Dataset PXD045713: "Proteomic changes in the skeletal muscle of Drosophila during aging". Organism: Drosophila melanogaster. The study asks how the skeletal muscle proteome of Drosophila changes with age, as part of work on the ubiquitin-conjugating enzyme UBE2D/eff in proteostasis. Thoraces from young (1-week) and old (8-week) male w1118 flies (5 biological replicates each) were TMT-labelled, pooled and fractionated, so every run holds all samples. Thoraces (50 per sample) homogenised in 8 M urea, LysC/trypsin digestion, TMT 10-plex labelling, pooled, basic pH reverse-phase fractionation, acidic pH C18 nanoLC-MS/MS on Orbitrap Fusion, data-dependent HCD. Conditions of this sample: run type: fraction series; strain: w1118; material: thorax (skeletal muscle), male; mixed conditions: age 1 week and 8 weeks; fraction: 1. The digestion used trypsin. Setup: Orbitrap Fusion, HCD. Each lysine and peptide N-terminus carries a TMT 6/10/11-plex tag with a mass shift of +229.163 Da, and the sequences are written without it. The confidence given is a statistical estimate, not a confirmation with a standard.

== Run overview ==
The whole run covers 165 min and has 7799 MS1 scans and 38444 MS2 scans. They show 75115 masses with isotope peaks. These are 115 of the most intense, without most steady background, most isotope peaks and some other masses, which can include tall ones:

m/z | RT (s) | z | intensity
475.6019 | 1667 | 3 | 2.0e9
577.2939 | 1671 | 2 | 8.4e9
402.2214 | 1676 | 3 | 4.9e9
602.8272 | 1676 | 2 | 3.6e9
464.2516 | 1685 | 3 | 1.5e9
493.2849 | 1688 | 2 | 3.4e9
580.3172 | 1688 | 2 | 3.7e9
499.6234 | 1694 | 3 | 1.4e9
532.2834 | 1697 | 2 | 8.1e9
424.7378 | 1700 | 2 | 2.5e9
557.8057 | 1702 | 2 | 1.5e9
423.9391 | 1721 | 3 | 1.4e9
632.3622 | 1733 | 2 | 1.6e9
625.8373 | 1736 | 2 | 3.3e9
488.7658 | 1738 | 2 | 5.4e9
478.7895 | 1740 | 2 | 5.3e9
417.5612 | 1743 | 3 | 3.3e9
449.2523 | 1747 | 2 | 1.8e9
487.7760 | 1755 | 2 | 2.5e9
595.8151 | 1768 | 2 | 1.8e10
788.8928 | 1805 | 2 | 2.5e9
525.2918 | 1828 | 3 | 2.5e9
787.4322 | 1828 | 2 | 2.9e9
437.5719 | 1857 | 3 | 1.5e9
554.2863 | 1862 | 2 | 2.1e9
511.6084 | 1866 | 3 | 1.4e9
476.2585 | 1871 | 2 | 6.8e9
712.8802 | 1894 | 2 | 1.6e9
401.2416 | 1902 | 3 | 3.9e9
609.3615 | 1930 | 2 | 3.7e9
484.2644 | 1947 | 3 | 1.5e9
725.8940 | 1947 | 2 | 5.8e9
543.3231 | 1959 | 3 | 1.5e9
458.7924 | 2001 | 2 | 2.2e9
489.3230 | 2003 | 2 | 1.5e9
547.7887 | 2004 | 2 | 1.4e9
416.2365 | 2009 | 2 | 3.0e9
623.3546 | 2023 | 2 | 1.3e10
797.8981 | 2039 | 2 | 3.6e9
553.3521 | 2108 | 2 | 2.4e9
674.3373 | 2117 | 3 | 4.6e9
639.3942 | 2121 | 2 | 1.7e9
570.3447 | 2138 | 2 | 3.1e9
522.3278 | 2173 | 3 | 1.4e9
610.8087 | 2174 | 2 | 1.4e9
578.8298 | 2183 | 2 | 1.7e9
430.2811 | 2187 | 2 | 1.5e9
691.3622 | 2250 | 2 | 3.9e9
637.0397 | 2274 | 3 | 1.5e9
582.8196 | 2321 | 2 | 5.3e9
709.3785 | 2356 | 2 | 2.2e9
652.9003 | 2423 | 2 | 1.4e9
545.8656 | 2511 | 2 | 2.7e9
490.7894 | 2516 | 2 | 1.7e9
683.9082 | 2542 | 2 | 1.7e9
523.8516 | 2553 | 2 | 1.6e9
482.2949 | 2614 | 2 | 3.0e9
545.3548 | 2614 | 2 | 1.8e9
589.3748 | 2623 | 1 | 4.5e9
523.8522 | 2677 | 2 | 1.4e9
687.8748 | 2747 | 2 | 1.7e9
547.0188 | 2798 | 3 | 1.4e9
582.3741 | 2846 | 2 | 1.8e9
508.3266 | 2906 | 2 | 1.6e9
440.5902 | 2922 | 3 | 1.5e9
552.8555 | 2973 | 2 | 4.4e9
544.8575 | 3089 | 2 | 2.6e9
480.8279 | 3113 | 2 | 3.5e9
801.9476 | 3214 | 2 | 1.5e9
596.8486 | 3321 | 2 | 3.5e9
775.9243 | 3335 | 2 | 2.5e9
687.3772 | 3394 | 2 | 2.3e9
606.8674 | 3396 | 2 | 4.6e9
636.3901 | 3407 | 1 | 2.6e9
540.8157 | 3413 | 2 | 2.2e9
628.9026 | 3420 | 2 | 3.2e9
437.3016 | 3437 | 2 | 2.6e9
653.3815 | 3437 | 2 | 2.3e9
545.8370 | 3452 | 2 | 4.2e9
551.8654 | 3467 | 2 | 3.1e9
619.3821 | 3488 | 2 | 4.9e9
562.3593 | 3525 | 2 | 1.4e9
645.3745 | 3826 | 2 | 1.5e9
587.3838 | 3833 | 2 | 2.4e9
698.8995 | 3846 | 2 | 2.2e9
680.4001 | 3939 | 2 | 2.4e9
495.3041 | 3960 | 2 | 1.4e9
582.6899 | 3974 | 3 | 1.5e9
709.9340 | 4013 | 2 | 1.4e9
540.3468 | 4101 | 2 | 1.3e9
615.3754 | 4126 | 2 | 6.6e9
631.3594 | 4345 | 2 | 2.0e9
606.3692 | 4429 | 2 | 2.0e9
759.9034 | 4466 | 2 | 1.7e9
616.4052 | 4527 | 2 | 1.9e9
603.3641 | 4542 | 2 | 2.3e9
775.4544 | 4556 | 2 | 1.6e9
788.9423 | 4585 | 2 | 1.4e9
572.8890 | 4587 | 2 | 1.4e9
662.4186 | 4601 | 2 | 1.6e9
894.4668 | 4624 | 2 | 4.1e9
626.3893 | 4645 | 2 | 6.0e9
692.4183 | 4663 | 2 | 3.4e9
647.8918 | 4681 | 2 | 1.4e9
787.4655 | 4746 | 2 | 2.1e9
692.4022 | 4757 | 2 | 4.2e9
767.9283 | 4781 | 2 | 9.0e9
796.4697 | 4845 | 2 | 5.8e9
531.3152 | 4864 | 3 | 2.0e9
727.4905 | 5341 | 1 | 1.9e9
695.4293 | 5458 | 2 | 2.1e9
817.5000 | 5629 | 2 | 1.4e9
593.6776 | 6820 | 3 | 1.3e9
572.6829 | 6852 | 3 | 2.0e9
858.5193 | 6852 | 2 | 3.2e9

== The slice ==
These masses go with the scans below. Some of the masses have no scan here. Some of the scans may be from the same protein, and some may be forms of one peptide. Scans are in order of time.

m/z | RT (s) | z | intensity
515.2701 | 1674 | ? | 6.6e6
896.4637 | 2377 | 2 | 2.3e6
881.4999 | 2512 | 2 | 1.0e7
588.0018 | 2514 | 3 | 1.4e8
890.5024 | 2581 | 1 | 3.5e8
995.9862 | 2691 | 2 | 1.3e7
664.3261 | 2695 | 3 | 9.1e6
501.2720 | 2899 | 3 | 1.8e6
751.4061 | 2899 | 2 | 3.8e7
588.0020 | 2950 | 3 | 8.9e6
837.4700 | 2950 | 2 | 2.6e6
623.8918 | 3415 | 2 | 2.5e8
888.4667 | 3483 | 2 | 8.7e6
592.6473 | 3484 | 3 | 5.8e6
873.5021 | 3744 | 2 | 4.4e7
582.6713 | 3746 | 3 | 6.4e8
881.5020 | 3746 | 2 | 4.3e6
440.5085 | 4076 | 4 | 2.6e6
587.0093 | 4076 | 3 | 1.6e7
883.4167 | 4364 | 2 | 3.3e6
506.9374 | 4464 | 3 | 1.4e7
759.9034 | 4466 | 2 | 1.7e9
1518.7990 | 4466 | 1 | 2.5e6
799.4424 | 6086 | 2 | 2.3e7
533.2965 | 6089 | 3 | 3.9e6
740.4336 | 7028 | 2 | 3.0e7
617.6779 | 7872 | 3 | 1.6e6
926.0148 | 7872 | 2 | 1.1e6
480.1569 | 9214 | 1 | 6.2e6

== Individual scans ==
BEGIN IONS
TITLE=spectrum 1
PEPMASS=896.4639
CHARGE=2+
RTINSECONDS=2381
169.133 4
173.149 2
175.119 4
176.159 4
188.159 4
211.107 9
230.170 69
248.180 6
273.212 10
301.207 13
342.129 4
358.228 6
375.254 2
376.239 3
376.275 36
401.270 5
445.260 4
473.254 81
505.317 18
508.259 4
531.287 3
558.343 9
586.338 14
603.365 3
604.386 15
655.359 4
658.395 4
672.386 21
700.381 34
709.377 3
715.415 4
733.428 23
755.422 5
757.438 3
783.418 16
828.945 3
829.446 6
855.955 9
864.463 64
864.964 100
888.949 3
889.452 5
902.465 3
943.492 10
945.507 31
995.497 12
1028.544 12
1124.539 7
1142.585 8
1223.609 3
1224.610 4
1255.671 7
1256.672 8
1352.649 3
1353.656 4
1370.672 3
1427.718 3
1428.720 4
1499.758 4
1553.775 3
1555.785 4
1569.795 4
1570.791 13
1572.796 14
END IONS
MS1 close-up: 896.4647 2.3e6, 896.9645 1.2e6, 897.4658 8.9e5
Marked peaks: [(376.275, "y1 +K"), (505.317, "y2 +E"), (604.386, "y3 +V"), (733.428, "y4 +E"), (945.507, "y6 +PD"), (301.207, "b1 +A"), (358.228, "b2 +G"), (473.254, "b3 +D"), (586.338, "b4 +I"), (700.381, "b5 +N"), (715.415, "y4-H2O"), (1028.544, "y7-CH4SO"), (1142.585, "y8-CH4SO"), (1255.671, "y9-CH4SO"), (1427.718, "y11-CH4SO"), (783.418, "b6-CH4SO"), (995.497, "b8-CH4SO"), (1124.539, "b9-CH4SO"), (1223.609, "b10-CH4SO"), (1352.649, "b11-CH4SO"), (273.212, "a1"), (445.260, "a3"), (558.343, "a4"), (672.386, "a5"), (864.463, "precursor-CH4SO^2+"), (342.129, "internal PDE"), (230.170, "intact tag"), (864.964, "precursor-CH4SO^2+ M+1"), (1224.610, "b10-CH4SO M+1"), (1256.672, "y9-CH4SO M+1"), (1353.656, "b11-CH4SO M+1"), (1428.720, "y11-CH4SO M+1")]
Suggested sequence: AGDINM(ox)PDEVEK
Match confidence: 99%
Source protein: Multidrug resistance protein homolog 65 (Mdr65, Q00748)

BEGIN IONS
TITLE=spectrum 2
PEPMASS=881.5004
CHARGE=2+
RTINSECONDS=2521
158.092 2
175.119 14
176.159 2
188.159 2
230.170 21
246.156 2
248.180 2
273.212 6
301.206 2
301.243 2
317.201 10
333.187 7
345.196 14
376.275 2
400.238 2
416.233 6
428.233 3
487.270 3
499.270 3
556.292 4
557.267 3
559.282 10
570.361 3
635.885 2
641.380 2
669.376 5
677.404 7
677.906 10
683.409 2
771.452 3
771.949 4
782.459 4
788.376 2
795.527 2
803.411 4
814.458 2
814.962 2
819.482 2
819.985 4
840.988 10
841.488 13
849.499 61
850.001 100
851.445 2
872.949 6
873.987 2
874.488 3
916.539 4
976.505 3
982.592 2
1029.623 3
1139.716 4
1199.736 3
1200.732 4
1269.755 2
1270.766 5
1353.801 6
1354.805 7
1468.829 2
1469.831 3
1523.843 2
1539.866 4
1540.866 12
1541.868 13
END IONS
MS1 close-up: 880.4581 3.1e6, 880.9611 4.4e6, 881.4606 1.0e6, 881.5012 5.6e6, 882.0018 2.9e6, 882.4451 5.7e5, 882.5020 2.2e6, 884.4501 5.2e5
Marked peaks: [(175.119, "y1 +R"), (246.156, "y2 +A"), (333.187, "y3 +S"), (559.282, "y5 +PE"), (916.539, "y6 +K"), (1029.623, "y7 +L"), (1199.736, "y9 +GL"), (1270.766, "y10 +A"), (635.885, "y10^2+"), (345.196, "b1 +D"), (158.092, "y1-NH3"), (1353.801, "y11-CH4SO"), (428.233, "b2-CH4SO"), (499.270, "b3-CH4SO"), (556.292, "b4-CH4SO"), (669.376, "b5-CH4SO"), (782.459, "b6-CH4SO"), (1139.716, "b7-CH4SO"), (317.201, "a1"), (849.499, "precursor-CH4SO^2+"), (230.170, "intact tag"), (850.001, "precursor-CH4SO^2+ M+1"), (1200.732, "y9 M+1"), (1354.805, "y11-CH4SO M+1")]
Suggested sequence: DM(ox)AGLLKPESAR
Match confidence: 99%
Source protein: Pyruvate carboxylase (Pcb, Q0E9E2)

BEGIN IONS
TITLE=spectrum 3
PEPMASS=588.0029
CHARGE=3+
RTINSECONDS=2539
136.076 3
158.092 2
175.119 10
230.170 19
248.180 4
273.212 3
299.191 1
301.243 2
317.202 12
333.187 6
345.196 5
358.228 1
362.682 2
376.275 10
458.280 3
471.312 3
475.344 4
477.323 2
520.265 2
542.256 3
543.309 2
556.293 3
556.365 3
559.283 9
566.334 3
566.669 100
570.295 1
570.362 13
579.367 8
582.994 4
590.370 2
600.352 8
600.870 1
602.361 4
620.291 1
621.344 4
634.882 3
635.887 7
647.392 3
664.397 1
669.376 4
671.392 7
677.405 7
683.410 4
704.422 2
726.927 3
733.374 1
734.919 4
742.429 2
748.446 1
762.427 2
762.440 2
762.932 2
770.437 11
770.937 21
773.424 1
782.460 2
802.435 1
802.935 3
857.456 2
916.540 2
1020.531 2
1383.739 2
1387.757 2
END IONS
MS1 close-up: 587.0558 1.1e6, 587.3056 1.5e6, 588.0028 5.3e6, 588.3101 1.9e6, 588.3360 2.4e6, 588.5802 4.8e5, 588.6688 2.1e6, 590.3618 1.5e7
Same neutral mass as scan 2, at another charge and at about the same time. Recurring here: scan 2's b1, y1, y3, y5, y6 and y10^2+.
Marked peaks: [(175.119, "y1 +R"), (333.187, "y3 +SA"), (559.283, "y5 +PE"), (916.540, "y6 +K"), (635.887, "y10^2+"), (345.196, "b1 +D"), (620.291, "b4 +M(ox)AG"), (733.374, "b5 +L"), (602.361, "b7^2+ +LK"), (158.092, "y1-NH3"), (542.256, "y5-NH3"), (556.293, "b4-CH4SO"), (669.376, "b5-CH4SO"), (782.460, "b6-CH4SO"), (317.202, "a1"), (566.669, "precursor-CH4SO^3+"), (230.170, "intact tag")]
Suggested sequence: DM(ox)AGLLKPESAR
Match confidence: 99%
Source protein: Pyruvate carboxylase (Pcb, Q0E9E2)

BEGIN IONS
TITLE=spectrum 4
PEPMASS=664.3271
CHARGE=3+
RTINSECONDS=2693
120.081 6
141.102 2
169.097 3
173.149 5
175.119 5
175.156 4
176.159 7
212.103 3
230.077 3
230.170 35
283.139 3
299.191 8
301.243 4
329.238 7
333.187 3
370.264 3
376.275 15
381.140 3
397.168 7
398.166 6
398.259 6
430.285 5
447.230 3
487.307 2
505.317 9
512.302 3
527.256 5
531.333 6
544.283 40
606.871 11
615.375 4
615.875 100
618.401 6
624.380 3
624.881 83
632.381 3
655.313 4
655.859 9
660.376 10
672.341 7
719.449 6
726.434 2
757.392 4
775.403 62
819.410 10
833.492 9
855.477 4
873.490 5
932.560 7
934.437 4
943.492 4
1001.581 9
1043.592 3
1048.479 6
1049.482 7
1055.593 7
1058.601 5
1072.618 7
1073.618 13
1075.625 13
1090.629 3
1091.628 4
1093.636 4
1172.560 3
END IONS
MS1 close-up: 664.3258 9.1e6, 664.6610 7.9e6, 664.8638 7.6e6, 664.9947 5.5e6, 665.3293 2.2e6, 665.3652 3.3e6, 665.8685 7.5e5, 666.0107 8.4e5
Marked peaks: [(175.119, "y1 +R"), (333.187, "y3 +TG"), (447.230, "y4 +N"), (544.283, "y5 +P"), (672.341, "y6 +Q"), (819.410, "y7 +F"), (934.437, "y8 +D"), (1048.479, "y9 +N"), (329.238, "b1 +V"), (430.285, "b2 +T"), (531.333, "b3 +T"), (660.376, "b4 +E"), (775.403, "b5 +D"), (943.492, "b7 +PA"), (1172.560, "b9 +ND"), (527.256, "y5-NH3"), (655.313, "y6-NH3"), (757.392, "b5-H2O"), (301.243, "a1"), (632.381, "a4"), (283.139, "internal PAN"), (398.166, "internal DPAN"), (120.081, "imm F"), (230.170, "intact tag"), (1049.482, "y9 M+1")]
Suggested sequence: VTTEDPANDFQPNTGR
Match confidence: 99%
Source protein: Pyruvate carboxylase (Pcb, Q0E9E2)

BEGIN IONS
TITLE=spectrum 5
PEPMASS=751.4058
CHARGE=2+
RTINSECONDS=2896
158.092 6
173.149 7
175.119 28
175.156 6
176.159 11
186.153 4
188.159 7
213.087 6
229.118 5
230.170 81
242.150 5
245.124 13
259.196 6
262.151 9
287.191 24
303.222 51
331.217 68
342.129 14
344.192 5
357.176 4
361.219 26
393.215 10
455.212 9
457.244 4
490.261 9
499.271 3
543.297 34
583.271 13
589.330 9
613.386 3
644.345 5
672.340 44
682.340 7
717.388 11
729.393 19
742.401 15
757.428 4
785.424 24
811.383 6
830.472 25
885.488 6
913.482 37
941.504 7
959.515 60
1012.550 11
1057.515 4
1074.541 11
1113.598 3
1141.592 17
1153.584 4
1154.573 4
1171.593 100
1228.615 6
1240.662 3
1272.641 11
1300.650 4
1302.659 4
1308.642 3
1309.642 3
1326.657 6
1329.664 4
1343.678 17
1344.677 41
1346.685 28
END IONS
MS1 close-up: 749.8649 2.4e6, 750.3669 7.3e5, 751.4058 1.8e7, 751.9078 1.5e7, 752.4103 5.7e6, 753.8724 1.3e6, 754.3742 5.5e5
Marked peaks: [(175.119, "y1 +R"), (262.151, "y2 +S"), (361.219, "y3 +V"), (490.261, "y4 +E"), (589.330, "y5 +V"), (717.388, "y6 +Q"), (830.472, "y7 +L"), (959.515, "y8 +E"), (1074.541, "y9 +D"), (1171.593, "y10 +P"), (331.217, "b1 +T"), (543.297, "b3 +PD"), (672.340, "b4 +E"), (785.424, "b5 +L"), (913.482, "b6 +Q"), (1012.550, "b7 +V"), (1141.592, "b8 +E"), (1240.662, "b9 +V"), (158.092, "y1-NH3"), (245.124, "y2-NH3"), (344.192, "y3-NH3"), (941.504, "y8-H2O"), (1057.515, "y9-NH3"), (1153.584, "y10-H2O"), (1154.573, "y10-NH3"), (303.222, "a1"), (644.345, "a4"), (757.428, "a5"), (885.488, "a6"), (1113.598, "a8"), (742.401, "precursor-H2O^2+"), (213.087, "internal PD"), (229.118, "internal VE"), (242.150, "internal LQ"), (342.129, "internal PDE"), (357.176, "internal QVE"), (455.212, "internal PDEL"), (583.271, "internal PDELQ"), (682.340, "internal PDELQV"), (230.170, "intact tag")]
Suggested sequence: TPDELQVEVSR
Match confidence: 99%
Source protein: RE31492p (vari, Q8SXI6)

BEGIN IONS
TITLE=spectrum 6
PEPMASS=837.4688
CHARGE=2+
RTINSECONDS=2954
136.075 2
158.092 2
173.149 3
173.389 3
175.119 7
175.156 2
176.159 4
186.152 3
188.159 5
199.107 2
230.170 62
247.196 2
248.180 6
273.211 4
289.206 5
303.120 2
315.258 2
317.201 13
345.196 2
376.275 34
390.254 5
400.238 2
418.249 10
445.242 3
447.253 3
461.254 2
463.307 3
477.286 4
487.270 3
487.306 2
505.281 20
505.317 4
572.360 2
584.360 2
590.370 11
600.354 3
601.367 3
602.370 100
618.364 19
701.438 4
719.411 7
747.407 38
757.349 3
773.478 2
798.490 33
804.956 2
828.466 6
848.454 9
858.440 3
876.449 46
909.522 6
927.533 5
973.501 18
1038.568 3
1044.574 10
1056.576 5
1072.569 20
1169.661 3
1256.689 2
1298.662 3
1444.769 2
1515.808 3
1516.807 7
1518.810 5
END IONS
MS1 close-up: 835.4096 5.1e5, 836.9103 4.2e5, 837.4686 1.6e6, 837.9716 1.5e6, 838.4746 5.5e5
Marked peaks: [(376.275, "y1 +K"), (505.317, "y2 +E"), (602.370, "y3 +P"), (701.438, "y4 +V"), (798.490, "y5 +P"), (927.533, "y6 +E"), (1056.576, "y7 +E"), (1169.661, "y8 +L"), (1256.689, "y9 +S"), (317.201, "b1 +S"), (418.249, "b2 +T"), (505.281, "b3 +S"), (618.364, "b4 +L"), (747.407, "b5 +E"), (876.449, "b6 +E"), (973.501, "b7 +P"), (1072.569, "b8 +V"), (1298.662, "b10 +PE"), (487.306, "y2-H2O"), (584.360, "y3-H2O"), (909.522, "y6-H2O"), (1038.568, "y7-H2O"), (400.238, "b2-H2O"), (487.270, "b3-H2O"), (600.354, "b4-H2O"), (858.440, "b6-H2O"), (289.206, "a1"), (390.254, "a2"), (477.286, "a3"), (590.370, "a4"), (719.411, "a5"), (848.454, "a6"), (1044.574, "a8"), (828.466, "precursor-H2O^2+"), (230.170, "intact tag")]
Suggested sequence: STSLEEPVPEK
Match confidence: 99%
Source protein: Rab11 interacting protein, isoform A (Rip11, Q9VWS3)

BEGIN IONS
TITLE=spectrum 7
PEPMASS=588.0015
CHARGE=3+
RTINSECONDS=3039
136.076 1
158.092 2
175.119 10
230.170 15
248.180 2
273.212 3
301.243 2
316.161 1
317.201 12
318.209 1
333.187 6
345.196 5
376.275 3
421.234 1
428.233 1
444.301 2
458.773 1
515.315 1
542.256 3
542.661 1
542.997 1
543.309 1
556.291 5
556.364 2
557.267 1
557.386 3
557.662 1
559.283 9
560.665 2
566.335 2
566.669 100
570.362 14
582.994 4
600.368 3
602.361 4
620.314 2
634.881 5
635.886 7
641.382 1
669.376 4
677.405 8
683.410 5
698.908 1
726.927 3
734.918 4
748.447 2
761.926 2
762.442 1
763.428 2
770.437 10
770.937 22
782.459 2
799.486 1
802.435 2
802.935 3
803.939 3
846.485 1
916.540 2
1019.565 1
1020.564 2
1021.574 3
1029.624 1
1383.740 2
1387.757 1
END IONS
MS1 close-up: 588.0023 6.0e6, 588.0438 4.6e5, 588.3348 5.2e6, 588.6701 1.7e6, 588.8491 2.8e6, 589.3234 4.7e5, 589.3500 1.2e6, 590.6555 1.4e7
Same neutral mass as scan 2, in a different charge state, but 9 min later. The peaks in common include scan 2's b1, y1, y3, y5, y6, y7 and y10^2+.
Marked peaks: [(175.119, "y1 +R"), (333.187, "y3 +SA"), (559.283, "y5 +PE"), (916.540, "y6 +K"), (458.773, "y6^2+"), (1029.624, "y7 +L"), (515.315, "y7^2+"), (600.368, "y9^2+ +GL"), (635.886, "y10^2+ +A"), (345.196, "b1 +D"), (602.361, "b7^2+"), (158.092, "y1-NH3"), (316.161, "y3-NH3"), (542.256, "y5-NH3"), (428.233, "b2-CH4SO"), (556.291, "b4-CH4SO"), (669.376, "b5-CH4SO"), (782.459, "b6-CH4SO"), (317.201, "a1"), (566.669, "precursor-CH4SO^3+"), (230.170, "intact tag")]
Suggested sequence: DM(ox)AGLLKPESAR
Match confidence: 99%
Source protein: Pyruvate carboxylase (Pcb, Q0E9E2)

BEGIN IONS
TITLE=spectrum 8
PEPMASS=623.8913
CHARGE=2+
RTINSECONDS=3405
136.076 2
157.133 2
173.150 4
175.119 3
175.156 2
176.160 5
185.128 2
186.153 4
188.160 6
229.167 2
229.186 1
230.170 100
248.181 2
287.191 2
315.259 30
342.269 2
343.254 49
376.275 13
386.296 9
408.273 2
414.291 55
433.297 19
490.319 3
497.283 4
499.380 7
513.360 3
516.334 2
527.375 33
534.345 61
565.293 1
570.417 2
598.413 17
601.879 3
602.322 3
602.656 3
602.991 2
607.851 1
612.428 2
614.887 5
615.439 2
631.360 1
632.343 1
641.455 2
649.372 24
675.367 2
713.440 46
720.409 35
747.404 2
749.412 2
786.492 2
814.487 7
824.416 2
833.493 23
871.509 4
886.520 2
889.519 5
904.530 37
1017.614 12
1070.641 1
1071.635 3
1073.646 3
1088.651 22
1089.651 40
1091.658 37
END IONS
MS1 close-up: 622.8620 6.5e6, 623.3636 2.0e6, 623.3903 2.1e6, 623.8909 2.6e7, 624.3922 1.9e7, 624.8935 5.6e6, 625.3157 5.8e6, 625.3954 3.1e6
Marked peaks: [(376.275, "y1 +K"), (433.297, "y2 +G"), (534.345, "y3 +T"), (649.372, "y4 +D"), (720.409, "y5 +A"), (833.493, "y6 +L"), (904.530, "y7 +A"), (343.254, "b1 +L"), (414.291, "b2 +A"), (527.375, "b3 +L"), (598.413, "b4 +A"), (713.440, "b5 +D"), (814.487, "b6 +T"), (871.509, "b7 +G"), (516.334, "y3-H2O"), (631.360, "y4-H2O"), (632.343, "y4-NH3"), (886.520, "y7-H2O"), (315.259, "a1"), (386.296, "a2"), (499.380, "a3"), (570.417, "a4"), (786.492, "a6"), (614.887, "precursor-H2O^2+"), (157.133, "internal AL-CO"), (185.128, "internal AL"), (230.170, "intact tag")]
Suggested sequence: LALADTGK
Match confidence: 99%
Source protein: Atlastin (atl, Q9VC57)

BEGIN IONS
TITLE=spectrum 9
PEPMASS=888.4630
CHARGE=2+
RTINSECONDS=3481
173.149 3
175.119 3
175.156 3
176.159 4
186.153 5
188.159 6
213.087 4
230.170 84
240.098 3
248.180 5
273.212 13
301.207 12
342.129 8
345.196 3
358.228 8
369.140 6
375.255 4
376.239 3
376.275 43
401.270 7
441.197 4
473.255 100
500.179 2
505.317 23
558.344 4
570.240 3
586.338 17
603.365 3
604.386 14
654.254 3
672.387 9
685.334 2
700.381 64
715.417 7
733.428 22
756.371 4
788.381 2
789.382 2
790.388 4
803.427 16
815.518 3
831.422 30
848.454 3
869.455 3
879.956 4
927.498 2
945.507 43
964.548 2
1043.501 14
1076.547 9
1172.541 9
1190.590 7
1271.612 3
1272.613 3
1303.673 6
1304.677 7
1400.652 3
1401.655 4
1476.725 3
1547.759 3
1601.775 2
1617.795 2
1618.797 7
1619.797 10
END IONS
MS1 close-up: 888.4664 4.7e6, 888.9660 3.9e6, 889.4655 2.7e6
Relative to scan 1, this peptide measures about 16.00 Da lighter. Recurring here: that scan's b3, b4, b5, y1, y2, y3, y4 and y6.
Marked peaks: [(376.275, "y1 +K"), (505.317, "y2 +E"), (604.386, "y3 +V"), (733.428, "y4 +E"), (848.454, "y5 +D"), (945.507, "y6 +P"), (1076.547, "y7 +M"), (1190.590, "y8 +N"), (1303.673, "y9 +I"), (301.207, "b1 +A"), (358.228, "b2 +G"), (473.255, "b3 +D"), (586.338, "b4 +I"), (700.381, "b5 +N"), (831.422, "b6 +M"), (1043.501, "b8 +PD"), (1172.541, "b9 +E"), (1271.612, "b10 +V"), (1400.652, "b11 +E"), (715.417, "y4-H2O"), (927.498, "y6-H2O"), (273.212, "a1"), (558.344, "a4"), (672.387, "a5"), (803.427, "a6"), (879.956, "precursor-NH3^2+"), (213.087, "internal PD"), (342.129, "internal PDE"), (441.197, "internal PDEV"), (570.240, "internal PDEVE"), (230.170, "intact tag"), (1272.613, "b10 M+1"), (1304.677, "y9 M+1"), (1401.655, "b11 M+1")]
Suggested sequence: AGDINMPDEVEK
Match confidence: 99%
Source protein: Multidrug resistance protein homolog 65 (Mdr65, Q00748)

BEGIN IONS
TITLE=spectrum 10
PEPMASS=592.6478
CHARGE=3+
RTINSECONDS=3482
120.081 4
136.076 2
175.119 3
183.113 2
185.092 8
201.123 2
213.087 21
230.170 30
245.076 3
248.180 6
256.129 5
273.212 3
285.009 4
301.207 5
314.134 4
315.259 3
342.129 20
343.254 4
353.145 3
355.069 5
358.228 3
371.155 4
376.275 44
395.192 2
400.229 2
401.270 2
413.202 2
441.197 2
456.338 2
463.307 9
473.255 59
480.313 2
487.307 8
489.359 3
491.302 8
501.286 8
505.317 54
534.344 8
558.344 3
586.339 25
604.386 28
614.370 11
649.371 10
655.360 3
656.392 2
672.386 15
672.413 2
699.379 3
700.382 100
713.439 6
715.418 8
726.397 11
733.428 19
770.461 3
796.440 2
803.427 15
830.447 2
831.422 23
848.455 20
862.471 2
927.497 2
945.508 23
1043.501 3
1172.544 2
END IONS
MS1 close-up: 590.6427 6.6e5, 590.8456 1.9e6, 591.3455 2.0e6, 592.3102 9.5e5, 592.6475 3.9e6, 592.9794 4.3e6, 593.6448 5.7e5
Same neutral mass as scan 9, at another charge and at about the same time. Recurring here: scan 9's b8, b9, y1, y2, y3, y4, y5 and y6.
Marked peaks: [(376.275, "y1 +K"), (505.317, "y2 +E"), (604.386, "y3 +V"), (733.428, "y4 +E"), (848.455, "y5 +D"), (945.508, "y6 +P"), (301.207, "b1 +A"), (358.228, "b2 +G"), (473.255, "b3 +D"), (586.339, "b4 +I"), (700.382, "b5 +N"), (831.422, "b6 +M"), (1043.501, "b8 +PD"), (1172.544, "b9 +E"), (487.307, "y2-H2O"), (715.418, "y4-H2O"), (830.447, "y5-H2O"), (927.497, "y6-H2O"), (273.212, "a1"), (558.344, "a4"), (672.386, "a5"), (803.427, "a6"), (185.092, "internal PD-CO"), (213.087, "internal PD"), (245.076, "internal DE"), (342.129, "internal PDE"), (441.197, "internal PDEV"), (230.170, "intact tag")]
Suggested sequence: AGDINMPDEVEK
Match confidence: 99%
Source protein: Multidrug resistance protein homolog 65 (Mdr65, Q00748)

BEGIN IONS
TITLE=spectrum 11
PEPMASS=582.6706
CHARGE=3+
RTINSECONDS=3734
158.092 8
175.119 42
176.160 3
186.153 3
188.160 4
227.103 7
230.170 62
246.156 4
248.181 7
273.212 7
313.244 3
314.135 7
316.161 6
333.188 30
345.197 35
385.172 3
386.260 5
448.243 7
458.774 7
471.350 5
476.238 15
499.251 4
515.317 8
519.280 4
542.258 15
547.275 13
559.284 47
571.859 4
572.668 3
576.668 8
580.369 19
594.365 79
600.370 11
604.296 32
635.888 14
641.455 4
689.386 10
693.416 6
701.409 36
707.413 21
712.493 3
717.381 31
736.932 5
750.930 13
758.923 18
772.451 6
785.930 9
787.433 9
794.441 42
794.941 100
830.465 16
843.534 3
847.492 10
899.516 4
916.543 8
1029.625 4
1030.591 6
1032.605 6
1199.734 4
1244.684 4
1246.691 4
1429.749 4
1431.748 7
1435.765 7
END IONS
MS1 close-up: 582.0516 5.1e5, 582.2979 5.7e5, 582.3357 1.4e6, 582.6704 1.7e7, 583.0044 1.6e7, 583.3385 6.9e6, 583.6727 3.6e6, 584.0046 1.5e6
Relative to scan 7, this peptide measures about 15.99 Da lighter. Recurring here: scan 7's y3, y5, y6, y6^2+, y7, y7^2+, y9^2+ and y10^2+. Moved by the same mass, divided by the ion's charge: scan 7's b7^2+ to 594.365.
Marked peaks: [(175.119, "y1 +R"), (246.156, "y2 +A"), (333.188, "y3 +S"), (559.284, "y5 +PE"), (916.543, "y6 +K"), (458.774, "y6^2+"), (1029.625, "y7 +L"), (515.317, "y7^2+"), (571.859, "y8^2+ +L"), (1199.734, "y9 +G"), (600.370, "y9^2+"), (635.888, "y10^2+ +A"), (701.409, "y11^2+ +M"), (345.197, "b1 +D"), (476.238, "b2 +M"), (547.275, "b3 +A"), (604.296, "b4 +G"), (717.381, "b5 +L"), (830.465, "b6 +L"), (594.365, "b7^2+ +K"), (707.413, "b9^2+ +PE"), (750.930, "b10^2+ +S"), (158.092, "y1-NH3"), (316.161, "y3-NH3"), (542.258, "y5-NH3"), (899.516, "y6-NH3"), (448.243, "a2"), (519.280, "a3"), (689.386, "a5"), (576.668, "precursor-H2O^3+"), (227.103, "internal PE"), (314.135, "internal PES"), (385.172, "internal PESA"), (471.350, "internal LK"), (641.455, "internal GLLK"), (230.170, "intact tag")]
Suggested sequence: DMAGLLKPESAR
Match confidence: 99%
Source protein: Pyruvate carboxylase (Pcb, Q0E9E2)

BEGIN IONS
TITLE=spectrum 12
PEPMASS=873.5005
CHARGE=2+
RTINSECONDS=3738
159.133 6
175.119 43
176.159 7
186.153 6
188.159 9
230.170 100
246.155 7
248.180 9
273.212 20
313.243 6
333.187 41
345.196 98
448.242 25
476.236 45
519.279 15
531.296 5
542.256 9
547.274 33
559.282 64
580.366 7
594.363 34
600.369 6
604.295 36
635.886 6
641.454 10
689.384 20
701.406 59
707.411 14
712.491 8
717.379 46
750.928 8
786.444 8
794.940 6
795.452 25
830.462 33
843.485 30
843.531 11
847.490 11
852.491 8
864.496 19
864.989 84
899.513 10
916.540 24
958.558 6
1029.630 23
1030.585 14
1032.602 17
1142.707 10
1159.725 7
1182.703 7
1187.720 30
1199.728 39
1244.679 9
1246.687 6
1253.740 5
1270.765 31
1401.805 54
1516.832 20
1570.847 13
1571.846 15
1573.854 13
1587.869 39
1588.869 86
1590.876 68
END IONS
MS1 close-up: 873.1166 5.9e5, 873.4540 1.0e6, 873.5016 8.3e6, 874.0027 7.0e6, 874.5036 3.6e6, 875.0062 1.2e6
The same neutral mass as scan 11, at another charge and at about the same time. Recurring here: that scan's y3, y5, y6, y7, y9, y9^2+, y10^2+ and y11^2+.
Marked peaks: [(175.119, "y1 +R"), (246.155, "y2 +A"), (333.187, "y3 +S"), (559.282, "y5 +PE"), (916.540, "y6 +K"), (1029.630, "y7 +L"), (1142.707, "y8 +L"), (1199.728, "y9 +G"), (600.369, "y9^2+"), (1270.765, "y10 +A"), (635.886, "y10^2+"), (1401.805, "y11 +M"), (701.406, "y11^2+"), (345.196, "b1 +D"), (476.236, "b2 +M"), (547.274, "b3 +A"), (604.295, "b4 +G"), (717.379, "b5 +L"), (830.462, "b6 +L"), (1187.720, "b7 +K"), (594.363, "b7^2+"), (707.411, "b9^2+ +PE"), (750.928, "b10^2+ +S"), (786.444, "b11^2+ +A"), (542.256, "y5-NH3"), (899.513, "y6-NH3"), (1182.703, "y9-NH3"), (1253.740, "y10-NH3"), (448.242, "a2"), (519.279, "a3"), (689.384, "a5"), (1159.725, "a7"), (864.496, "precursor-H2O^2+"), (864.989, "precursor-NH3^2+"), (641.454, "internal GLLK"), (230.170, "intact tag")]
Suggested sequence: DMAGLLKPESAR
Match confidence: 99%
Source protein: Pyruvate carboxylase (Pcb, Q0E9E2)

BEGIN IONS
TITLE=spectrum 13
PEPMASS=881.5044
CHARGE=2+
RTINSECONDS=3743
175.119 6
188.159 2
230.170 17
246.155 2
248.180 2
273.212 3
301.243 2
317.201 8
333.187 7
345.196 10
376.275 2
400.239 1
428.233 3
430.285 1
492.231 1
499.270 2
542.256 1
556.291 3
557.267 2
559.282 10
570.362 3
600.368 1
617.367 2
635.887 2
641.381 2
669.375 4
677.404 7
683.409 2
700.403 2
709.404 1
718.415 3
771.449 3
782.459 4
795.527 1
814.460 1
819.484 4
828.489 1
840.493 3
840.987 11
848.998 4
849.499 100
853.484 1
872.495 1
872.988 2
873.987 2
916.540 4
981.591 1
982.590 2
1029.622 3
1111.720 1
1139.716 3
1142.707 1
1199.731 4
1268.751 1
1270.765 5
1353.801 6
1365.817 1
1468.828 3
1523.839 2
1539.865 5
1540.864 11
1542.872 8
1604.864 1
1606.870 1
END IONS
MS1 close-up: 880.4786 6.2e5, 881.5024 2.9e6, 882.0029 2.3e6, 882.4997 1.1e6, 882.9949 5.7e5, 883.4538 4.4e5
Same neutral mass as scan 3, in a different charge state, but 20 min later. Recurring here: scan 3's b1, y1, y3, y5, y6 and y10^2+.
Marked peaks: [(175.119, "y1 +R"), (246.155, "y2 +A"), (333.187, "y3 +S"), (559.282, "y5 +PE"), (916.540, "y6 +K"), (1029.622, "y7 +L"), (1142.707, "y8 +L"), (1199.731, "y9 +G"), (600.368, "y9^2+"), (1270.765, "y10 +A"), (635.887, "y10^2+"), (709.404, "y11^2+ +M(ox)"), (345.196, "b1 +D"), (492.231, "b2 +M(ox)"), (542.256, "y5-NH3"), (1353.801, "y11-CH4SO"), (677.404, "y11-CH4SO^2+"), (700.403, "y11-H2O^2+"), (428.233, "b2-CH4SO"), (499.270, "b3-CH4SO"), (556.291, "b4-CH4SO"), (669.375, "b5-CH4SO"), (782.459, "b6-CH4SO"), (1139.716, "b7-CH4SO"), (1365.817, "b9-CH4SO"), (317.201, "a1"), (849.499, "precursor-CH4SO^2+"), (872.495, "precursor-H2O^2+"), (872.988, "precursor-NH3^2+"), (230.170, "intact tag")]
Suggested sequence: DM(ox)AGLLKPESAR
Match confidence: 90%
Source protein: Pyruvate carboxylase (Pcb, Q0E9E2)

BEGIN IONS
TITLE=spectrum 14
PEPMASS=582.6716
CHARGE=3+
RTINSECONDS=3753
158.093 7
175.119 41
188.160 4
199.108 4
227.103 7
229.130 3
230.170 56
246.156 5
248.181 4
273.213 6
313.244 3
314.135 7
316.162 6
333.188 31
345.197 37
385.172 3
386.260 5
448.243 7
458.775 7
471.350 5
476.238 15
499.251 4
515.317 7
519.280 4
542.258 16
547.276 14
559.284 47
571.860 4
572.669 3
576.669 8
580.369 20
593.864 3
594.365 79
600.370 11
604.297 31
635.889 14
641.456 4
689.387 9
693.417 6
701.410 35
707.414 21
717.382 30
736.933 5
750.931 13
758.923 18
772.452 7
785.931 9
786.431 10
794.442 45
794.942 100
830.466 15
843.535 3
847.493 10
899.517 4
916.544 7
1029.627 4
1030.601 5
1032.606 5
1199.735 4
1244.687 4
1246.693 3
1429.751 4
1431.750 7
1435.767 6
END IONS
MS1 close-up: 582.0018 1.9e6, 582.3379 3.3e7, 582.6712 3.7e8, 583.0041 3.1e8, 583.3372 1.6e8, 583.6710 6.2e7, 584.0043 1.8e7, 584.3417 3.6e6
The same precursor as scan 11 and at about the same time. Recurring here: that scan's y6^2+, y7, y7^2+, y8^2+, y9, y9^2+, y10^2+ and y11^2+.
Marked peaks: [(175.119, "y1 +R"), (246.156, "y2 +A"), (333.188, "y3 +S"), (559.284, "y5 +PE"), (916.544, "y6 +K"), (458.775, "y6^2+"), (1029.627, "y7 +L"), (515.317, "y7^2+"), (571.860, "y8^2+ +L"), (1199.735, "y9 +G"), (600.370, "y9^2+"), (635.889, "y10^2+ +A"), (701.410, "y11^2+ +M"), (345.197, "b1 +D"), (476.238, "b2 +M"), (547.276, "b3 +A"), (604.297, "b4 +G"), (717.382, "b5 +L"), (830.466, "b6 +L"), (594.365, "b7^2+ +K"), (707.414, "b9^2+ +PE"), (750.931, "b10^2+ +S"), (158.093, "y1-NH3"), (229.130, "y2-NH3"), (316.162, "y3-NH3"), (542.258, "y5-NH3"), (899.517, "y6-NH3"), (448.243, "a2"), (519.280, "a3"), (689.387, "a5"), (576.669, "precursor-H2O^3+"), (199.108, "internal PE-CO"), (227.103, "internal PE"), (314.135, "internal PES"), (385.172, "internal PESA"), (471.350, "internal LK"), (641.456, "internal GLLK"), (230.170, "intact tag")]
Suggested sequence: DMAGLLKPESAR
Match confidence: 99%
Source protein: Pyruvate carboxylase (Pcb, Q0E9E2)

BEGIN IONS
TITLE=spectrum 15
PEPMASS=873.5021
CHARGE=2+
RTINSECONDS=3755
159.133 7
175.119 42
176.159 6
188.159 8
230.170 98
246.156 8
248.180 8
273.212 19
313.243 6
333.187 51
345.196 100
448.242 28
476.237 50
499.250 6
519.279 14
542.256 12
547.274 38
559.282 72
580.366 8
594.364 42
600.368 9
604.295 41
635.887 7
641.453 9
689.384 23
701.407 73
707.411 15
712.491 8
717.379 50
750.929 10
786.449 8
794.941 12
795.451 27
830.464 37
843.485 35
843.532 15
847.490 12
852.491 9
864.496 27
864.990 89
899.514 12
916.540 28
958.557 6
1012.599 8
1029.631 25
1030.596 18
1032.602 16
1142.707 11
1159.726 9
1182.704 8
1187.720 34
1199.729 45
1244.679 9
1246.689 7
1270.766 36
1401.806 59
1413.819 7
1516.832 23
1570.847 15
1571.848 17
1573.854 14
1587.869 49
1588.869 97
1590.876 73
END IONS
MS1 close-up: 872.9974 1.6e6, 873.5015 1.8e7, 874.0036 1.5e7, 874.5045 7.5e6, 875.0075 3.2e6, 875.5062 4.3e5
Same neutral mass as scan 11, in a different charge state and at about the same time. Recurring here: that scan's y3, y5, y6, y7, y9, y9^2+, y10^2+ and y11^2+.
Marked peaks: [(175.119, "y1 +R"), (246.156, "y2 +A"), (333.187, "y3 +S"), (559.282, "y5 +PE"), (916.540, "y6 +K"), (1029.631, "y7 +L"), (1142.707, "y8 +L"), (1199.729, "y9 +G"), (600.368, "y9^2+"), (1270.766, "y10 +A"), (635.887, "y10^2+"), (1401.806, "y11 +M"), (701.407, "y11^2+"), (345.196, "b1 +D"), (476.237, "b2 +M"), (547.274, "b3 +A"), (604.295, "b4 +G"), (717.379, "b5 +L"), (830.464, "b6 +L"), (1187.720, "b7 +K"), (594.364, "b7^2+"), (1413.819, "b9 +PE"), (707.411, "b9^2+"), (750.929, "b10^2+ +S"), (786.449, "b11^2+ +A"), (542.256, "y5-NH3"), (899.514, "y6-NH3"), (1012.599, "y7-NH3"), (1182.704, "y9-NH3"), (448.242, "a2"), (519.279, "a3"), (689.384, "a5"), (1159.726, "a7"), (864.496, "precursor-H2O^2+"), (864.990, "precursor-NH3^2+"), (641.453, "internal GLLK"), (230.170, "intact tag")]
Suggested sequence: DMAGLLKPESAR
Match confidence: 99%
Source protein: Pyruvate carboxylase (Pcb, Q0E9E2)

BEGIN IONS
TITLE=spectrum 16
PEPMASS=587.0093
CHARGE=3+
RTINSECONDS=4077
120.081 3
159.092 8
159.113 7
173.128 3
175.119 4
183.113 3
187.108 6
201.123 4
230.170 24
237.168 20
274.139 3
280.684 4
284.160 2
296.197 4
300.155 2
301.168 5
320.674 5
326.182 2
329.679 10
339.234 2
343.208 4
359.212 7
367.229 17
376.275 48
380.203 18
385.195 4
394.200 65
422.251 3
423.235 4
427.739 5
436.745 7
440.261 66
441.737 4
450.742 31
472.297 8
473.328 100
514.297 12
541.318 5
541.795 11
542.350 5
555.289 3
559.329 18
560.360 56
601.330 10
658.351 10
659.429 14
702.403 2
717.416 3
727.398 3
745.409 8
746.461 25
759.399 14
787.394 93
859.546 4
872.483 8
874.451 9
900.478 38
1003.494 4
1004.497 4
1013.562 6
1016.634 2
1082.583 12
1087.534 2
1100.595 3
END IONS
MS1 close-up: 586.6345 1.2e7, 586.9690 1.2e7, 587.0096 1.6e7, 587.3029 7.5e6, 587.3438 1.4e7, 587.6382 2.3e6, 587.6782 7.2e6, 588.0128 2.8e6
Marked peaks: [(376.275, "y1 +K"), (473.328, "y2 +P"), (237.168, "y2^2+"), (560.360, "y3 +S"), (280.684, "y3^2+"), (659.429, "y4 +V"), (746.461, "y5 +S"), (859.546, "y6 +L"), (367.229, "b1 +H"), (514.297, "b2 +F"), (601.330, "b3 +S"), (301.168, "b3^2+"), (658.351, "b4 +G"), (329.679, "b4^2+"), (787.394, "b5 +E"), (394.200, "b5^2+"), (900.478, "b6 +L"), (450.742, "b6^2+"), (1013.562, "b7 +L"), (1100.595, "b8 +S"), (542.350, "y3-H2O"), (320.674, "b4-H2O^2+"), (385.195, "b5-H2O^2+"), (441.737, "b6-H2O^2+"), (1082.583, "b8-H2O"), (541.795, "b8-H2O^2+"), (339.234, "a1"), (759.399, "a5"), (872.483, "a6"), (159.113, "internal SV-CO"), (173.128, "internal LS-CO"), (183.113, "internal LS-H2O"), (187.108, "internal SV"), (201.123, "internal LS"), (274.139, "internal SVS"), (284.160, "internal VSP"), (300.155, "internal GEL"), (120.081, "imm F"), (230.170, "intact tag")]
Suggested sequence: HFSGELLSVSPK
Match confidence: 99%
Source protein: Phosphatidylserine decarboxylase proenzyme, mitochondrial (CG5991-RB, C6TPB6)

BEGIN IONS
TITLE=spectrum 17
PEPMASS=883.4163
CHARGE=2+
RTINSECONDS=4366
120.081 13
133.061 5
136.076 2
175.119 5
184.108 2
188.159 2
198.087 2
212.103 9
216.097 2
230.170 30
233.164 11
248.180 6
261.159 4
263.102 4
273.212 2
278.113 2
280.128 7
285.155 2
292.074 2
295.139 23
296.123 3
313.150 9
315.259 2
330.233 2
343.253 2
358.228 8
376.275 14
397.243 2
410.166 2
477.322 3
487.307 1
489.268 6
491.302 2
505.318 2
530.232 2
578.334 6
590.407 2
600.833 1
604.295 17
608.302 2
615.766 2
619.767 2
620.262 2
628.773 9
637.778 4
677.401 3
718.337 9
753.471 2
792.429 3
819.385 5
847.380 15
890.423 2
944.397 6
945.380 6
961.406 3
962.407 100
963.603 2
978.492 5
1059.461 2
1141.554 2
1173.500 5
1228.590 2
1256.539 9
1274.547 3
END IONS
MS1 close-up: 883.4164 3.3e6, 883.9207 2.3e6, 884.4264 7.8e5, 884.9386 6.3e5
Marked peaks: [(133.061, "y1 +N"), (280.128, "y2 +F"), (358.228, "b1 +Q"), (489.268, "b2 +M"), (604.295, "b3 +D"), (718.337, "b4 +N"), (847.380, "b5 +E"), (962.407, "b6 +D"), (1059.461, "b7 +P"), (1173.500, "b8 +N"), (1274.547, "b9 +T"), (263.102, "y2-NH3"), (944.397, "b6-H2O"), (945.380, "b6-NH3"), (1256.539, "b9-H2O"), (330.233, "a1"), (819.385, "a5"), (184.108, "internal PN-CO"), (198.087, "internal NT-H2O"), (212.103, "internal PN"), (216.097, "internal NT"), (233.164, "internal LF-CO"), (261.159, "internal LF"), (295.139, "internal PNT-H2O"), (313.150, "internal PNT"), (120.081, "imm F"), (230.170, "intact tag")]
Suggested sequence: QMDNEDPNTVLFN
Match confidence: 99%
Source protein: Chloride channel protein (CG5284-RB, C9QP60)

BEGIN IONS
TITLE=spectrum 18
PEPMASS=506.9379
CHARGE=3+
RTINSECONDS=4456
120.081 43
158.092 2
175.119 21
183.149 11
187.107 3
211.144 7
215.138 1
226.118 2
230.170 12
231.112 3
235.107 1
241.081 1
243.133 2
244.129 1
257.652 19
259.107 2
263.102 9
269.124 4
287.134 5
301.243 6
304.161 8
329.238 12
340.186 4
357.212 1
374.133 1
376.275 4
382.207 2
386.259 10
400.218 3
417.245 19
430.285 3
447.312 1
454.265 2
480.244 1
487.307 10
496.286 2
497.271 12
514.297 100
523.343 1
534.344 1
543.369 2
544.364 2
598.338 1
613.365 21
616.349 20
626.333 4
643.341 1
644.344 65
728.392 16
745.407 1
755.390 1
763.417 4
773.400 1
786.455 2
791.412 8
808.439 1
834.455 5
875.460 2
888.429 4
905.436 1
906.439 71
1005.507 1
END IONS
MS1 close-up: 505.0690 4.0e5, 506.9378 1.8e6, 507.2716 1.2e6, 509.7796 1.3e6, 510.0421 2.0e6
Marked peaks: [(175.119, "y1 +R"), (304.161, "y2 +E"), (417.245, "y3 +L"), (514.297, "y4 +P"), (257.652, "y4^2+"), (613.365, "y5 +V"), (728.392, "y6 +D"), (875.460, "y7 +F"), (329.238, "b1 +V"), (386.259, "b2 +G"), (644.344, "b4 +EE"), (791.412, "b5 +F"), (906.439, "b6 +D"), (1005.507, "b7 +V"), (158.092, "y1-NH3"), (287.134, "y2-NH3"), (400.218, "y3-NH3"), (496.286, "y4-H2O"), (497.271, "y4-NH3"), (626.333, "b4-H2O"), (773.400, "b5-H2O"), (888.429, "b6-H2O"), (301.243, "a1"), (487.307, "a3"), (616.349, "a4"), (763.417, "a5"), (183.149, "internal PL-CO"), (211.144, "internal PL"), (215.138, "internal LE-CO"), (235.107, "internal FD-CO"), (243.133, "internal LE"), (263.102, "internal FD"), (340.186, "internal PLE"), (120.081, "imm F"), (230.170, "intact tag")]
Suggested sequence: VGEEFDVPLER
Match confidence: 99%
Source protein: Pyruvate carboxylase (Pcb, Q0E9E2)

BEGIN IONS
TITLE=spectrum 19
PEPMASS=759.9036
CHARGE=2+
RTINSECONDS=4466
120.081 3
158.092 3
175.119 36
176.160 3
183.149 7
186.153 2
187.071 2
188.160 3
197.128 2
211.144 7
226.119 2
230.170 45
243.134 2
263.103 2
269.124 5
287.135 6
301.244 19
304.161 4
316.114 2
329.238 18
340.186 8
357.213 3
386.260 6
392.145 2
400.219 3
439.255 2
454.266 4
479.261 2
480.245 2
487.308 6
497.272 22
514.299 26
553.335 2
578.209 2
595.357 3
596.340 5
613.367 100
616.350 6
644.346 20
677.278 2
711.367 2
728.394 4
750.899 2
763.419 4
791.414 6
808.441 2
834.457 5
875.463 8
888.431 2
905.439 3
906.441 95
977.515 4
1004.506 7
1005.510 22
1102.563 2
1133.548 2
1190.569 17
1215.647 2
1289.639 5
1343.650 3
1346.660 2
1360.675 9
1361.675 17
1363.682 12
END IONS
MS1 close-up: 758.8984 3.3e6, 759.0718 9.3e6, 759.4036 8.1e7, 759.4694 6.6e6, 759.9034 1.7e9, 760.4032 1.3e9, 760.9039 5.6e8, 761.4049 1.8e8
Same neutral mass as scan 18, at another charge and at about the same time. The peaks in common include scan 18's b6, b7, y1, y2, y4, y5, y6 and y7.
Marked peaks: [(175.119, "y1 +R"), (304.161, "y2 +E"), (514.299, "y4 +PL"), (613.367, "y5 +V"), (728.394, "y6 +D"), (875.463, "y7 +F"), (1004.506, "y8 +E"), (1133.548, "y9 +E"), (1190.569, "y10 +G"), (329.238, "b1 +V"), (386.260, "b2 +G"), (644.346, "b4 +EE"), (791.414, "b5 +F"), (906.441, "b6 +D"), (1005.510, "b7 +V"), (1102.563, "b8 +P"), (1215.647, "b9 +L"), (158.092, "y1-NH3"), (287.135, "y2-NH3"), (400.219, "y3-NH3"), (497.272, "y4-NH3"), (595.357, "y5-H2O"), (596.340, "y5-NH3"), (711.367, "y6-NH3"), (888.431, "b6-H2O"), (301.244, "a1"), (487.308, "a3"), (616.350, "a4"), (763.419, "a5"), (977.515, "a7"), (750.899, "precursor-H2O^2+"), (183.149, "internal PL-CO"), (187.071, "internal GE"), (197.128, "internal VP"), (211.144, "internal PL"), (243.134, "internal LE"), (263.103, "internal FD"), (316.114, "internal GEE"), (340.186, "internal PLE"), (392.145, "internal EFD"), (439.255, "internal VPLE"), (120.081, "imm F"), (230.170, "intact tag")]
Suggested sequence: VGEEFDVPLER
Match confidence: 99%
Source protein: Pyruvate carboxylase (Pcb, Q0E9E2)

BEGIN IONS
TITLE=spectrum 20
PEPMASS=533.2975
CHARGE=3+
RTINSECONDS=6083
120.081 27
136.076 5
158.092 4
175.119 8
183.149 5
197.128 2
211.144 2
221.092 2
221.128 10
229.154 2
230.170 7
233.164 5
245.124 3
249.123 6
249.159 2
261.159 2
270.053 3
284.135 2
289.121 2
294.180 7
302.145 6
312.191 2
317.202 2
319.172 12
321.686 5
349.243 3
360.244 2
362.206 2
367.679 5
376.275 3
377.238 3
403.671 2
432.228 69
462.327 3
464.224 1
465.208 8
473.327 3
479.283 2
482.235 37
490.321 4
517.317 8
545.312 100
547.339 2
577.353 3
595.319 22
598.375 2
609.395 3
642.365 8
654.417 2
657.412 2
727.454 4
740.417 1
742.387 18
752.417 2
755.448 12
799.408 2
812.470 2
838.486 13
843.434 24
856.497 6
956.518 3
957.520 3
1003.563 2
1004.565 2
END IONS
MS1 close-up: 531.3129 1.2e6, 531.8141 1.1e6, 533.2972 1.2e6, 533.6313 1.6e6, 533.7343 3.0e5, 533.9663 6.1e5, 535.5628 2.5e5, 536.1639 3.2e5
Marked peaks: [(175.119, "y1 +R"), (319.172, "y3 +GS"), (482.235, "y4 +Y"), (595.319, "y5 +I"), (742.387, "y6 +F"), (843.434, "y7 +T"), (956.518, "y8 +I"), (317.202, "b1 +S"), (432.228, "b2 +D"), (545.312, "b3 +I"), (642.365, "b4 +P"), (755.448, "b5 +I"), (856.497, "b6 +T"), (1003.563, "b7 +F"), (158.092, "y1-NH3"), (245.124, "y2-NH3"), (302.145, "y3-NH3"), (464.224, "y4-H2O"), (465.208, "y4-NH3"), (838.486, "b6-H2O"), (517.317, "a3"), (727.454, "a5"), (183.149, "internal IP-CO"), (211.144, "internal IP"), (221.092, "internal YG"), (221.128, "internal TF-CO"), (233.164, "internal FI-CO"), (249.123, "internal TF"), (261.159, "internal FI"), (294.180, "internal PIT-H2O"), (312.191, "internal PIT"), (362.206, "internal ITF"), (120.081, "imm F"), (136.076, "imm Y"), (230.170, "intact tag"), (957.520, "y8 M+1"), (1004.565, "b7 M+1")]
Suggested sequence: SDIPITFIYGSR
Match confidence: 99%
Source protein: 1-acylglycerol-3-phosphate O-acyltransferase ABHD5 (puml, Q5U191)

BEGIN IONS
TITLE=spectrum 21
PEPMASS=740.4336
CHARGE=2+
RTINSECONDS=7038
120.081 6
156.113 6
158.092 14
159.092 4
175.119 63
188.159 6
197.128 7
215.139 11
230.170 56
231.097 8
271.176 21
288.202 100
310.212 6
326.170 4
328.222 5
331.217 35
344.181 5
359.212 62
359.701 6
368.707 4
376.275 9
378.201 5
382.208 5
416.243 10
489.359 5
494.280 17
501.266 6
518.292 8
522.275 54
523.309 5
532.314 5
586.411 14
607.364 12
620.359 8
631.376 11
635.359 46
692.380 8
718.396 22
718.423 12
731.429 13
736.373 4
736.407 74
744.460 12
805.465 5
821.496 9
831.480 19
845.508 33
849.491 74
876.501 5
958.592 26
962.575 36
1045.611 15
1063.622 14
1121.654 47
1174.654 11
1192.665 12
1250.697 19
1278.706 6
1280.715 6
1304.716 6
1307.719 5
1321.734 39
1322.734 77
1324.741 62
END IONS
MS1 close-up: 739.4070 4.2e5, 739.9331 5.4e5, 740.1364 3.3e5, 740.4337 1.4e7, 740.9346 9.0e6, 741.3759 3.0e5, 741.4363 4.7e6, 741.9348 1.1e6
Marked peaks: [(175.119, "y1 +R"), (288.202, "y2 +L"), (518.292, "y4 +TE"), (631.376, "y5 +L"), (744.460, "y6 +L"), (845.508, "y7 +T"), (958.592, "y8 +I"), (1121.654, "y9 +Y"), (359.212, "b1 +E"), (522.275, "b2 +Y"), (635.359, "b3 +I"), (736.407, "b4 +T"), (849.491, "b5 +L"), (962.575, "b6 +L"), (1063.622, "b7 +T"), (1192.665, "b8 +E"), (158.092, "y1-NH3"), (271.176, "y2-NH3"), (501.266, "y4-NH3"), (718.396, "b4-H2O"), (831.480, "b5-H2O"), (1045.611, "b7-H2O"), (1174.654, "b8-H2O"), (331.217, "a1"), (494.280, "a2"), (607.364, "a3"), (821.496, "a5"), (731.429, "precursor-H2O^2+"), (197.128, "internal IT-H2O"), (215.139, "internal IT"), (231.097, "internal TE"), (310.212, "internal ITL-H2O"), (326.170, "internal LTE-H2O"), (328.222, "internal ITL"), (344.181, "internal LTE"), (378.201, "internal YIT"), (230.170, "intact tag")]
Suggested sequence: EYITLLTELR
Match confidence: 99%
Source protein: Sodium/calcium exchanger Calx (Calx, Q9VDG5)

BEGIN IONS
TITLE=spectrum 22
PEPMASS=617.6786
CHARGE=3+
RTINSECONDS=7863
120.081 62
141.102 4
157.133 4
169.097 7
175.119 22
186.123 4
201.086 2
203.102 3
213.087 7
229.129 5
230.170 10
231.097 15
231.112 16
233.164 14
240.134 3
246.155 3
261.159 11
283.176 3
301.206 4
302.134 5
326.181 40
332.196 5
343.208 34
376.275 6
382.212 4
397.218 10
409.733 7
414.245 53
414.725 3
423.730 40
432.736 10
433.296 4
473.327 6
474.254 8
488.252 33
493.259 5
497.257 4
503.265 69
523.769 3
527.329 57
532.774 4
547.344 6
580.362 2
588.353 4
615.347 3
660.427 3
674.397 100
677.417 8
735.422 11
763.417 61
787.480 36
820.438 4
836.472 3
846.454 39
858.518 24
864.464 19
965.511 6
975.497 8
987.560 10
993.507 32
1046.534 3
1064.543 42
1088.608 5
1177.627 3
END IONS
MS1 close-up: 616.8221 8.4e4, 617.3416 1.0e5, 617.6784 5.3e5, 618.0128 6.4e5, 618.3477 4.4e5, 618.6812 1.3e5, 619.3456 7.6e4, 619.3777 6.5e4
Marked peaks: [(175.119, "y1 +R"), (246.155, "y2 +A"), (343.208, "y3 +P"), (414.245, "y4 +A"), (527.329, "y5 +L"), (674.397, "y6 +F"), (787.480, "y7 +I"), (858.518, "y8 +A"), (987.560, "y9 +E"), (1088.608, "y10 +T"), (301.206, "b1 +A"), (503.265, "b3 +SD"), (763.417, "b5 +LF"), (864.464, "b6 +T"), (993.507, "b7 +E"), (1064.543, "b8 +A"), (1177.627, "b9 +I"), (229.129, "y2-NH3"), (326.181, "y3-NH3"), (397.218, "y4-NH3"), (846.454, "b6-H2O"), (975.497, "b7-H2O"), (1046.534, "b8-H2O"), (735.422, "a5"), (836.472, "a6"), (965.511, "a7"), (141.102, "internal AP-CO"), (169.097, "internal AP"), (201.086, "internal EA"), (203.102, "internal TE-CO"), (213.087, "internal TE-H2O"), (231.097, "internal TE"), (233.164, "internal LF-CO"), (240.134, "internal APA"), (261.159, "internal LF"), (302.134, "internal TEA"), (332.196, "internal AIF"), (120.081, "imm F"), (230.170, "intact tag")]
Suggested sequence: ASDLFTEAIFLAPAR
Match confidence: 99%
Source protein: RH22029p (BG:DS07295.2, Q4V5D2)

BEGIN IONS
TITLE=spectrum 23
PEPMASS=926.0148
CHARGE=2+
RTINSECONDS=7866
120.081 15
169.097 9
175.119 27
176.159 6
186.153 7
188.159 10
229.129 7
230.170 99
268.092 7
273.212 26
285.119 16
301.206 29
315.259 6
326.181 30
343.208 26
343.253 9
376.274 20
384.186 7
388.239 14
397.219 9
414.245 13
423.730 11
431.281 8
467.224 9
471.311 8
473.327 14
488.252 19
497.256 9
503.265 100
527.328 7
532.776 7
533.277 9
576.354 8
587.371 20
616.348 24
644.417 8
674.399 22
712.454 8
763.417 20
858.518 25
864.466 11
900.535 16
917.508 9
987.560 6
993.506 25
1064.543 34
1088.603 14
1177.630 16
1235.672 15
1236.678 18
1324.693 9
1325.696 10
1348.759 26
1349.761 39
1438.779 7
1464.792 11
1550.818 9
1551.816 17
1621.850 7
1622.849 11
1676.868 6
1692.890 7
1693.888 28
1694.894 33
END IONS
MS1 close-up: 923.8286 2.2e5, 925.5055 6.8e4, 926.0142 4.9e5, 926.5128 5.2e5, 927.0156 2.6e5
The same neutral mass as scan 22, at another charge and at about the same time. Recurring here: that scan's y1, y3, y4, y5, y6, y8, y9 and y10.
Marked peaks: [(175.119, "y1 +R"), (343.208, "y3 +PA"), (414.245, "y4 +A"), (527.328, "y5 +L"), (674.399, "y6 +F"), (858.518, "y8 +AI"), (987.560, "y9 +E"), (1088.603, "y10 +T"), (1235.672, "y11 +F"), (1348.759, "y12 +L"), (1550.818, "y14 +SD"), (301.206, "b1 +A"), (388.239, "b2 +S"), (503.265, "b3 +D"), (616.348, "b4 +L"), (763.417, "b5 +F"), (864.466, "b6 +T"), (993.506, "b7 +E"), (1064.543, "b8 +A"), (1177.630, "b9 +I"), (1324.693, "b10 +F"), (229.129, "y2-NH3"), (326.181, "y3-NH3"), (397.219, "y4-NH3"), (273.212, "a1"), (169.097, "internal AP"), (120.081, "imm F"), (230.170, "intact tag"), (1236.678, "y11 M+1"), (1325.696, "b10 M+1"), (1349.761, "y12 M+1")]
Suggested sequence: ASDLFTEAIFLAPAR
Match confidence: 99%
Source protein: RH22029p (BG:DS07295.2, Q4V5D2)

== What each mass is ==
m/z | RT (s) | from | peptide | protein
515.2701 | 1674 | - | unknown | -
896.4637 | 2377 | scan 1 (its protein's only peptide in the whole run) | AGDINM(ox)PDEVEK | Mdr65 (rests on one peptide)
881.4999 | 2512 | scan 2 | DM(ox)AGLLKPESAR | Pcb
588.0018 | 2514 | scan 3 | DM(ox)AGLLKPESAR | Pcb
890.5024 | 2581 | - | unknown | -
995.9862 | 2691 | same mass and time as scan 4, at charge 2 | VTTEDPANDFQPNTGR | Pcb
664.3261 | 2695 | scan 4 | VTTEDPANDFQPNTGR | Pcb
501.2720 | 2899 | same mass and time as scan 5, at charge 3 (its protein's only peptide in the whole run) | TPDELQVEVSR | vari (rests on one peptide)
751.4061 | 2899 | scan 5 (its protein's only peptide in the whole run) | TPDELQVEVSR | vari (rests on one peptide)
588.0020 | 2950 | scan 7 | DM(ox)AGLLKPESAR | Pcb
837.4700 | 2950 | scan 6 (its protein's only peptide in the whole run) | STSLEEPVPEK | Rip11 (rests on one peptide)
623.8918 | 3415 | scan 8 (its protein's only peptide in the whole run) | LALADTGK | atl (rests on one peptide)
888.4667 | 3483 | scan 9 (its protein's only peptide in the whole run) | AGDINMPDEVEK | Mdr65 (rests on one peptide)
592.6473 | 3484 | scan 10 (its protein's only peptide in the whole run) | AGDINMPDEVEK | Mdr65 (rests on one peptide)
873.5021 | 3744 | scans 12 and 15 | DMAGLLKPESAR | Pcb
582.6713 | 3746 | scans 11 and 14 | DMAGLLKPESAR | Pcb
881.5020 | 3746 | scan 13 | DM(ox)AGLLKPESAR | Pcb
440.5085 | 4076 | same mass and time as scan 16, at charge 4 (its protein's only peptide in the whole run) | HFSGELLSVSPK | Phosphatidylserine decarboxylase proenzyme, mitochondrial (C6TPB6) (rests on one peptide)
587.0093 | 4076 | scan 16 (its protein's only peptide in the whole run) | HFSGELLSVSPK | Phosphatidylserine decarboxylase proenzyme, mitochondrial (C6TPB6) (rests on one peptide)
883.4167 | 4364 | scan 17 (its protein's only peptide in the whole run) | QMDNEDPNTVLFN | Chloride channel protein (C9QP60) (rests on one peptide)
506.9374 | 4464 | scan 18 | VGEEFDVPLER | Pcb
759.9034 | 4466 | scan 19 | VGEEFDVPLER | Pcb
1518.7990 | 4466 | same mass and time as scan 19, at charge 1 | VGEEFDVPLER | Pcb
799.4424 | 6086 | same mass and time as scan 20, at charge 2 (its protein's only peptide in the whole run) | SDIPITFIYGSR | puml (rests on one peptide)
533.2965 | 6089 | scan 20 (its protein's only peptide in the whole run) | SDIPITFIYGSR | puml (rests on one peptide)
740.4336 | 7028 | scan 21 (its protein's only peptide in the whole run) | EYITLLTELR | Calx (rests on one peptide)
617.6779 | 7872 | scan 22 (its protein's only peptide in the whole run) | ASDLFTEAIFLAPAR | RH22029p (Q4V5D2) (rests on one peptide)
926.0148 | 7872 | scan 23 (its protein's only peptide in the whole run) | ASDLFTEAIFLAPAR | RH22029p (Q4V5D2) (rests on one peptide)
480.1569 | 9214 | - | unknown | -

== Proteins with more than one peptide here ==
- Scans 2, 3, 4, 7, 11, 12, 13, 14, 15, 18 and 19: 3 peptides of Pyruvate carboxylase (Pcb, Q0E9E2). These scans cover residues 380-395, 761-772 and 1062-1072 of its 1197 residues.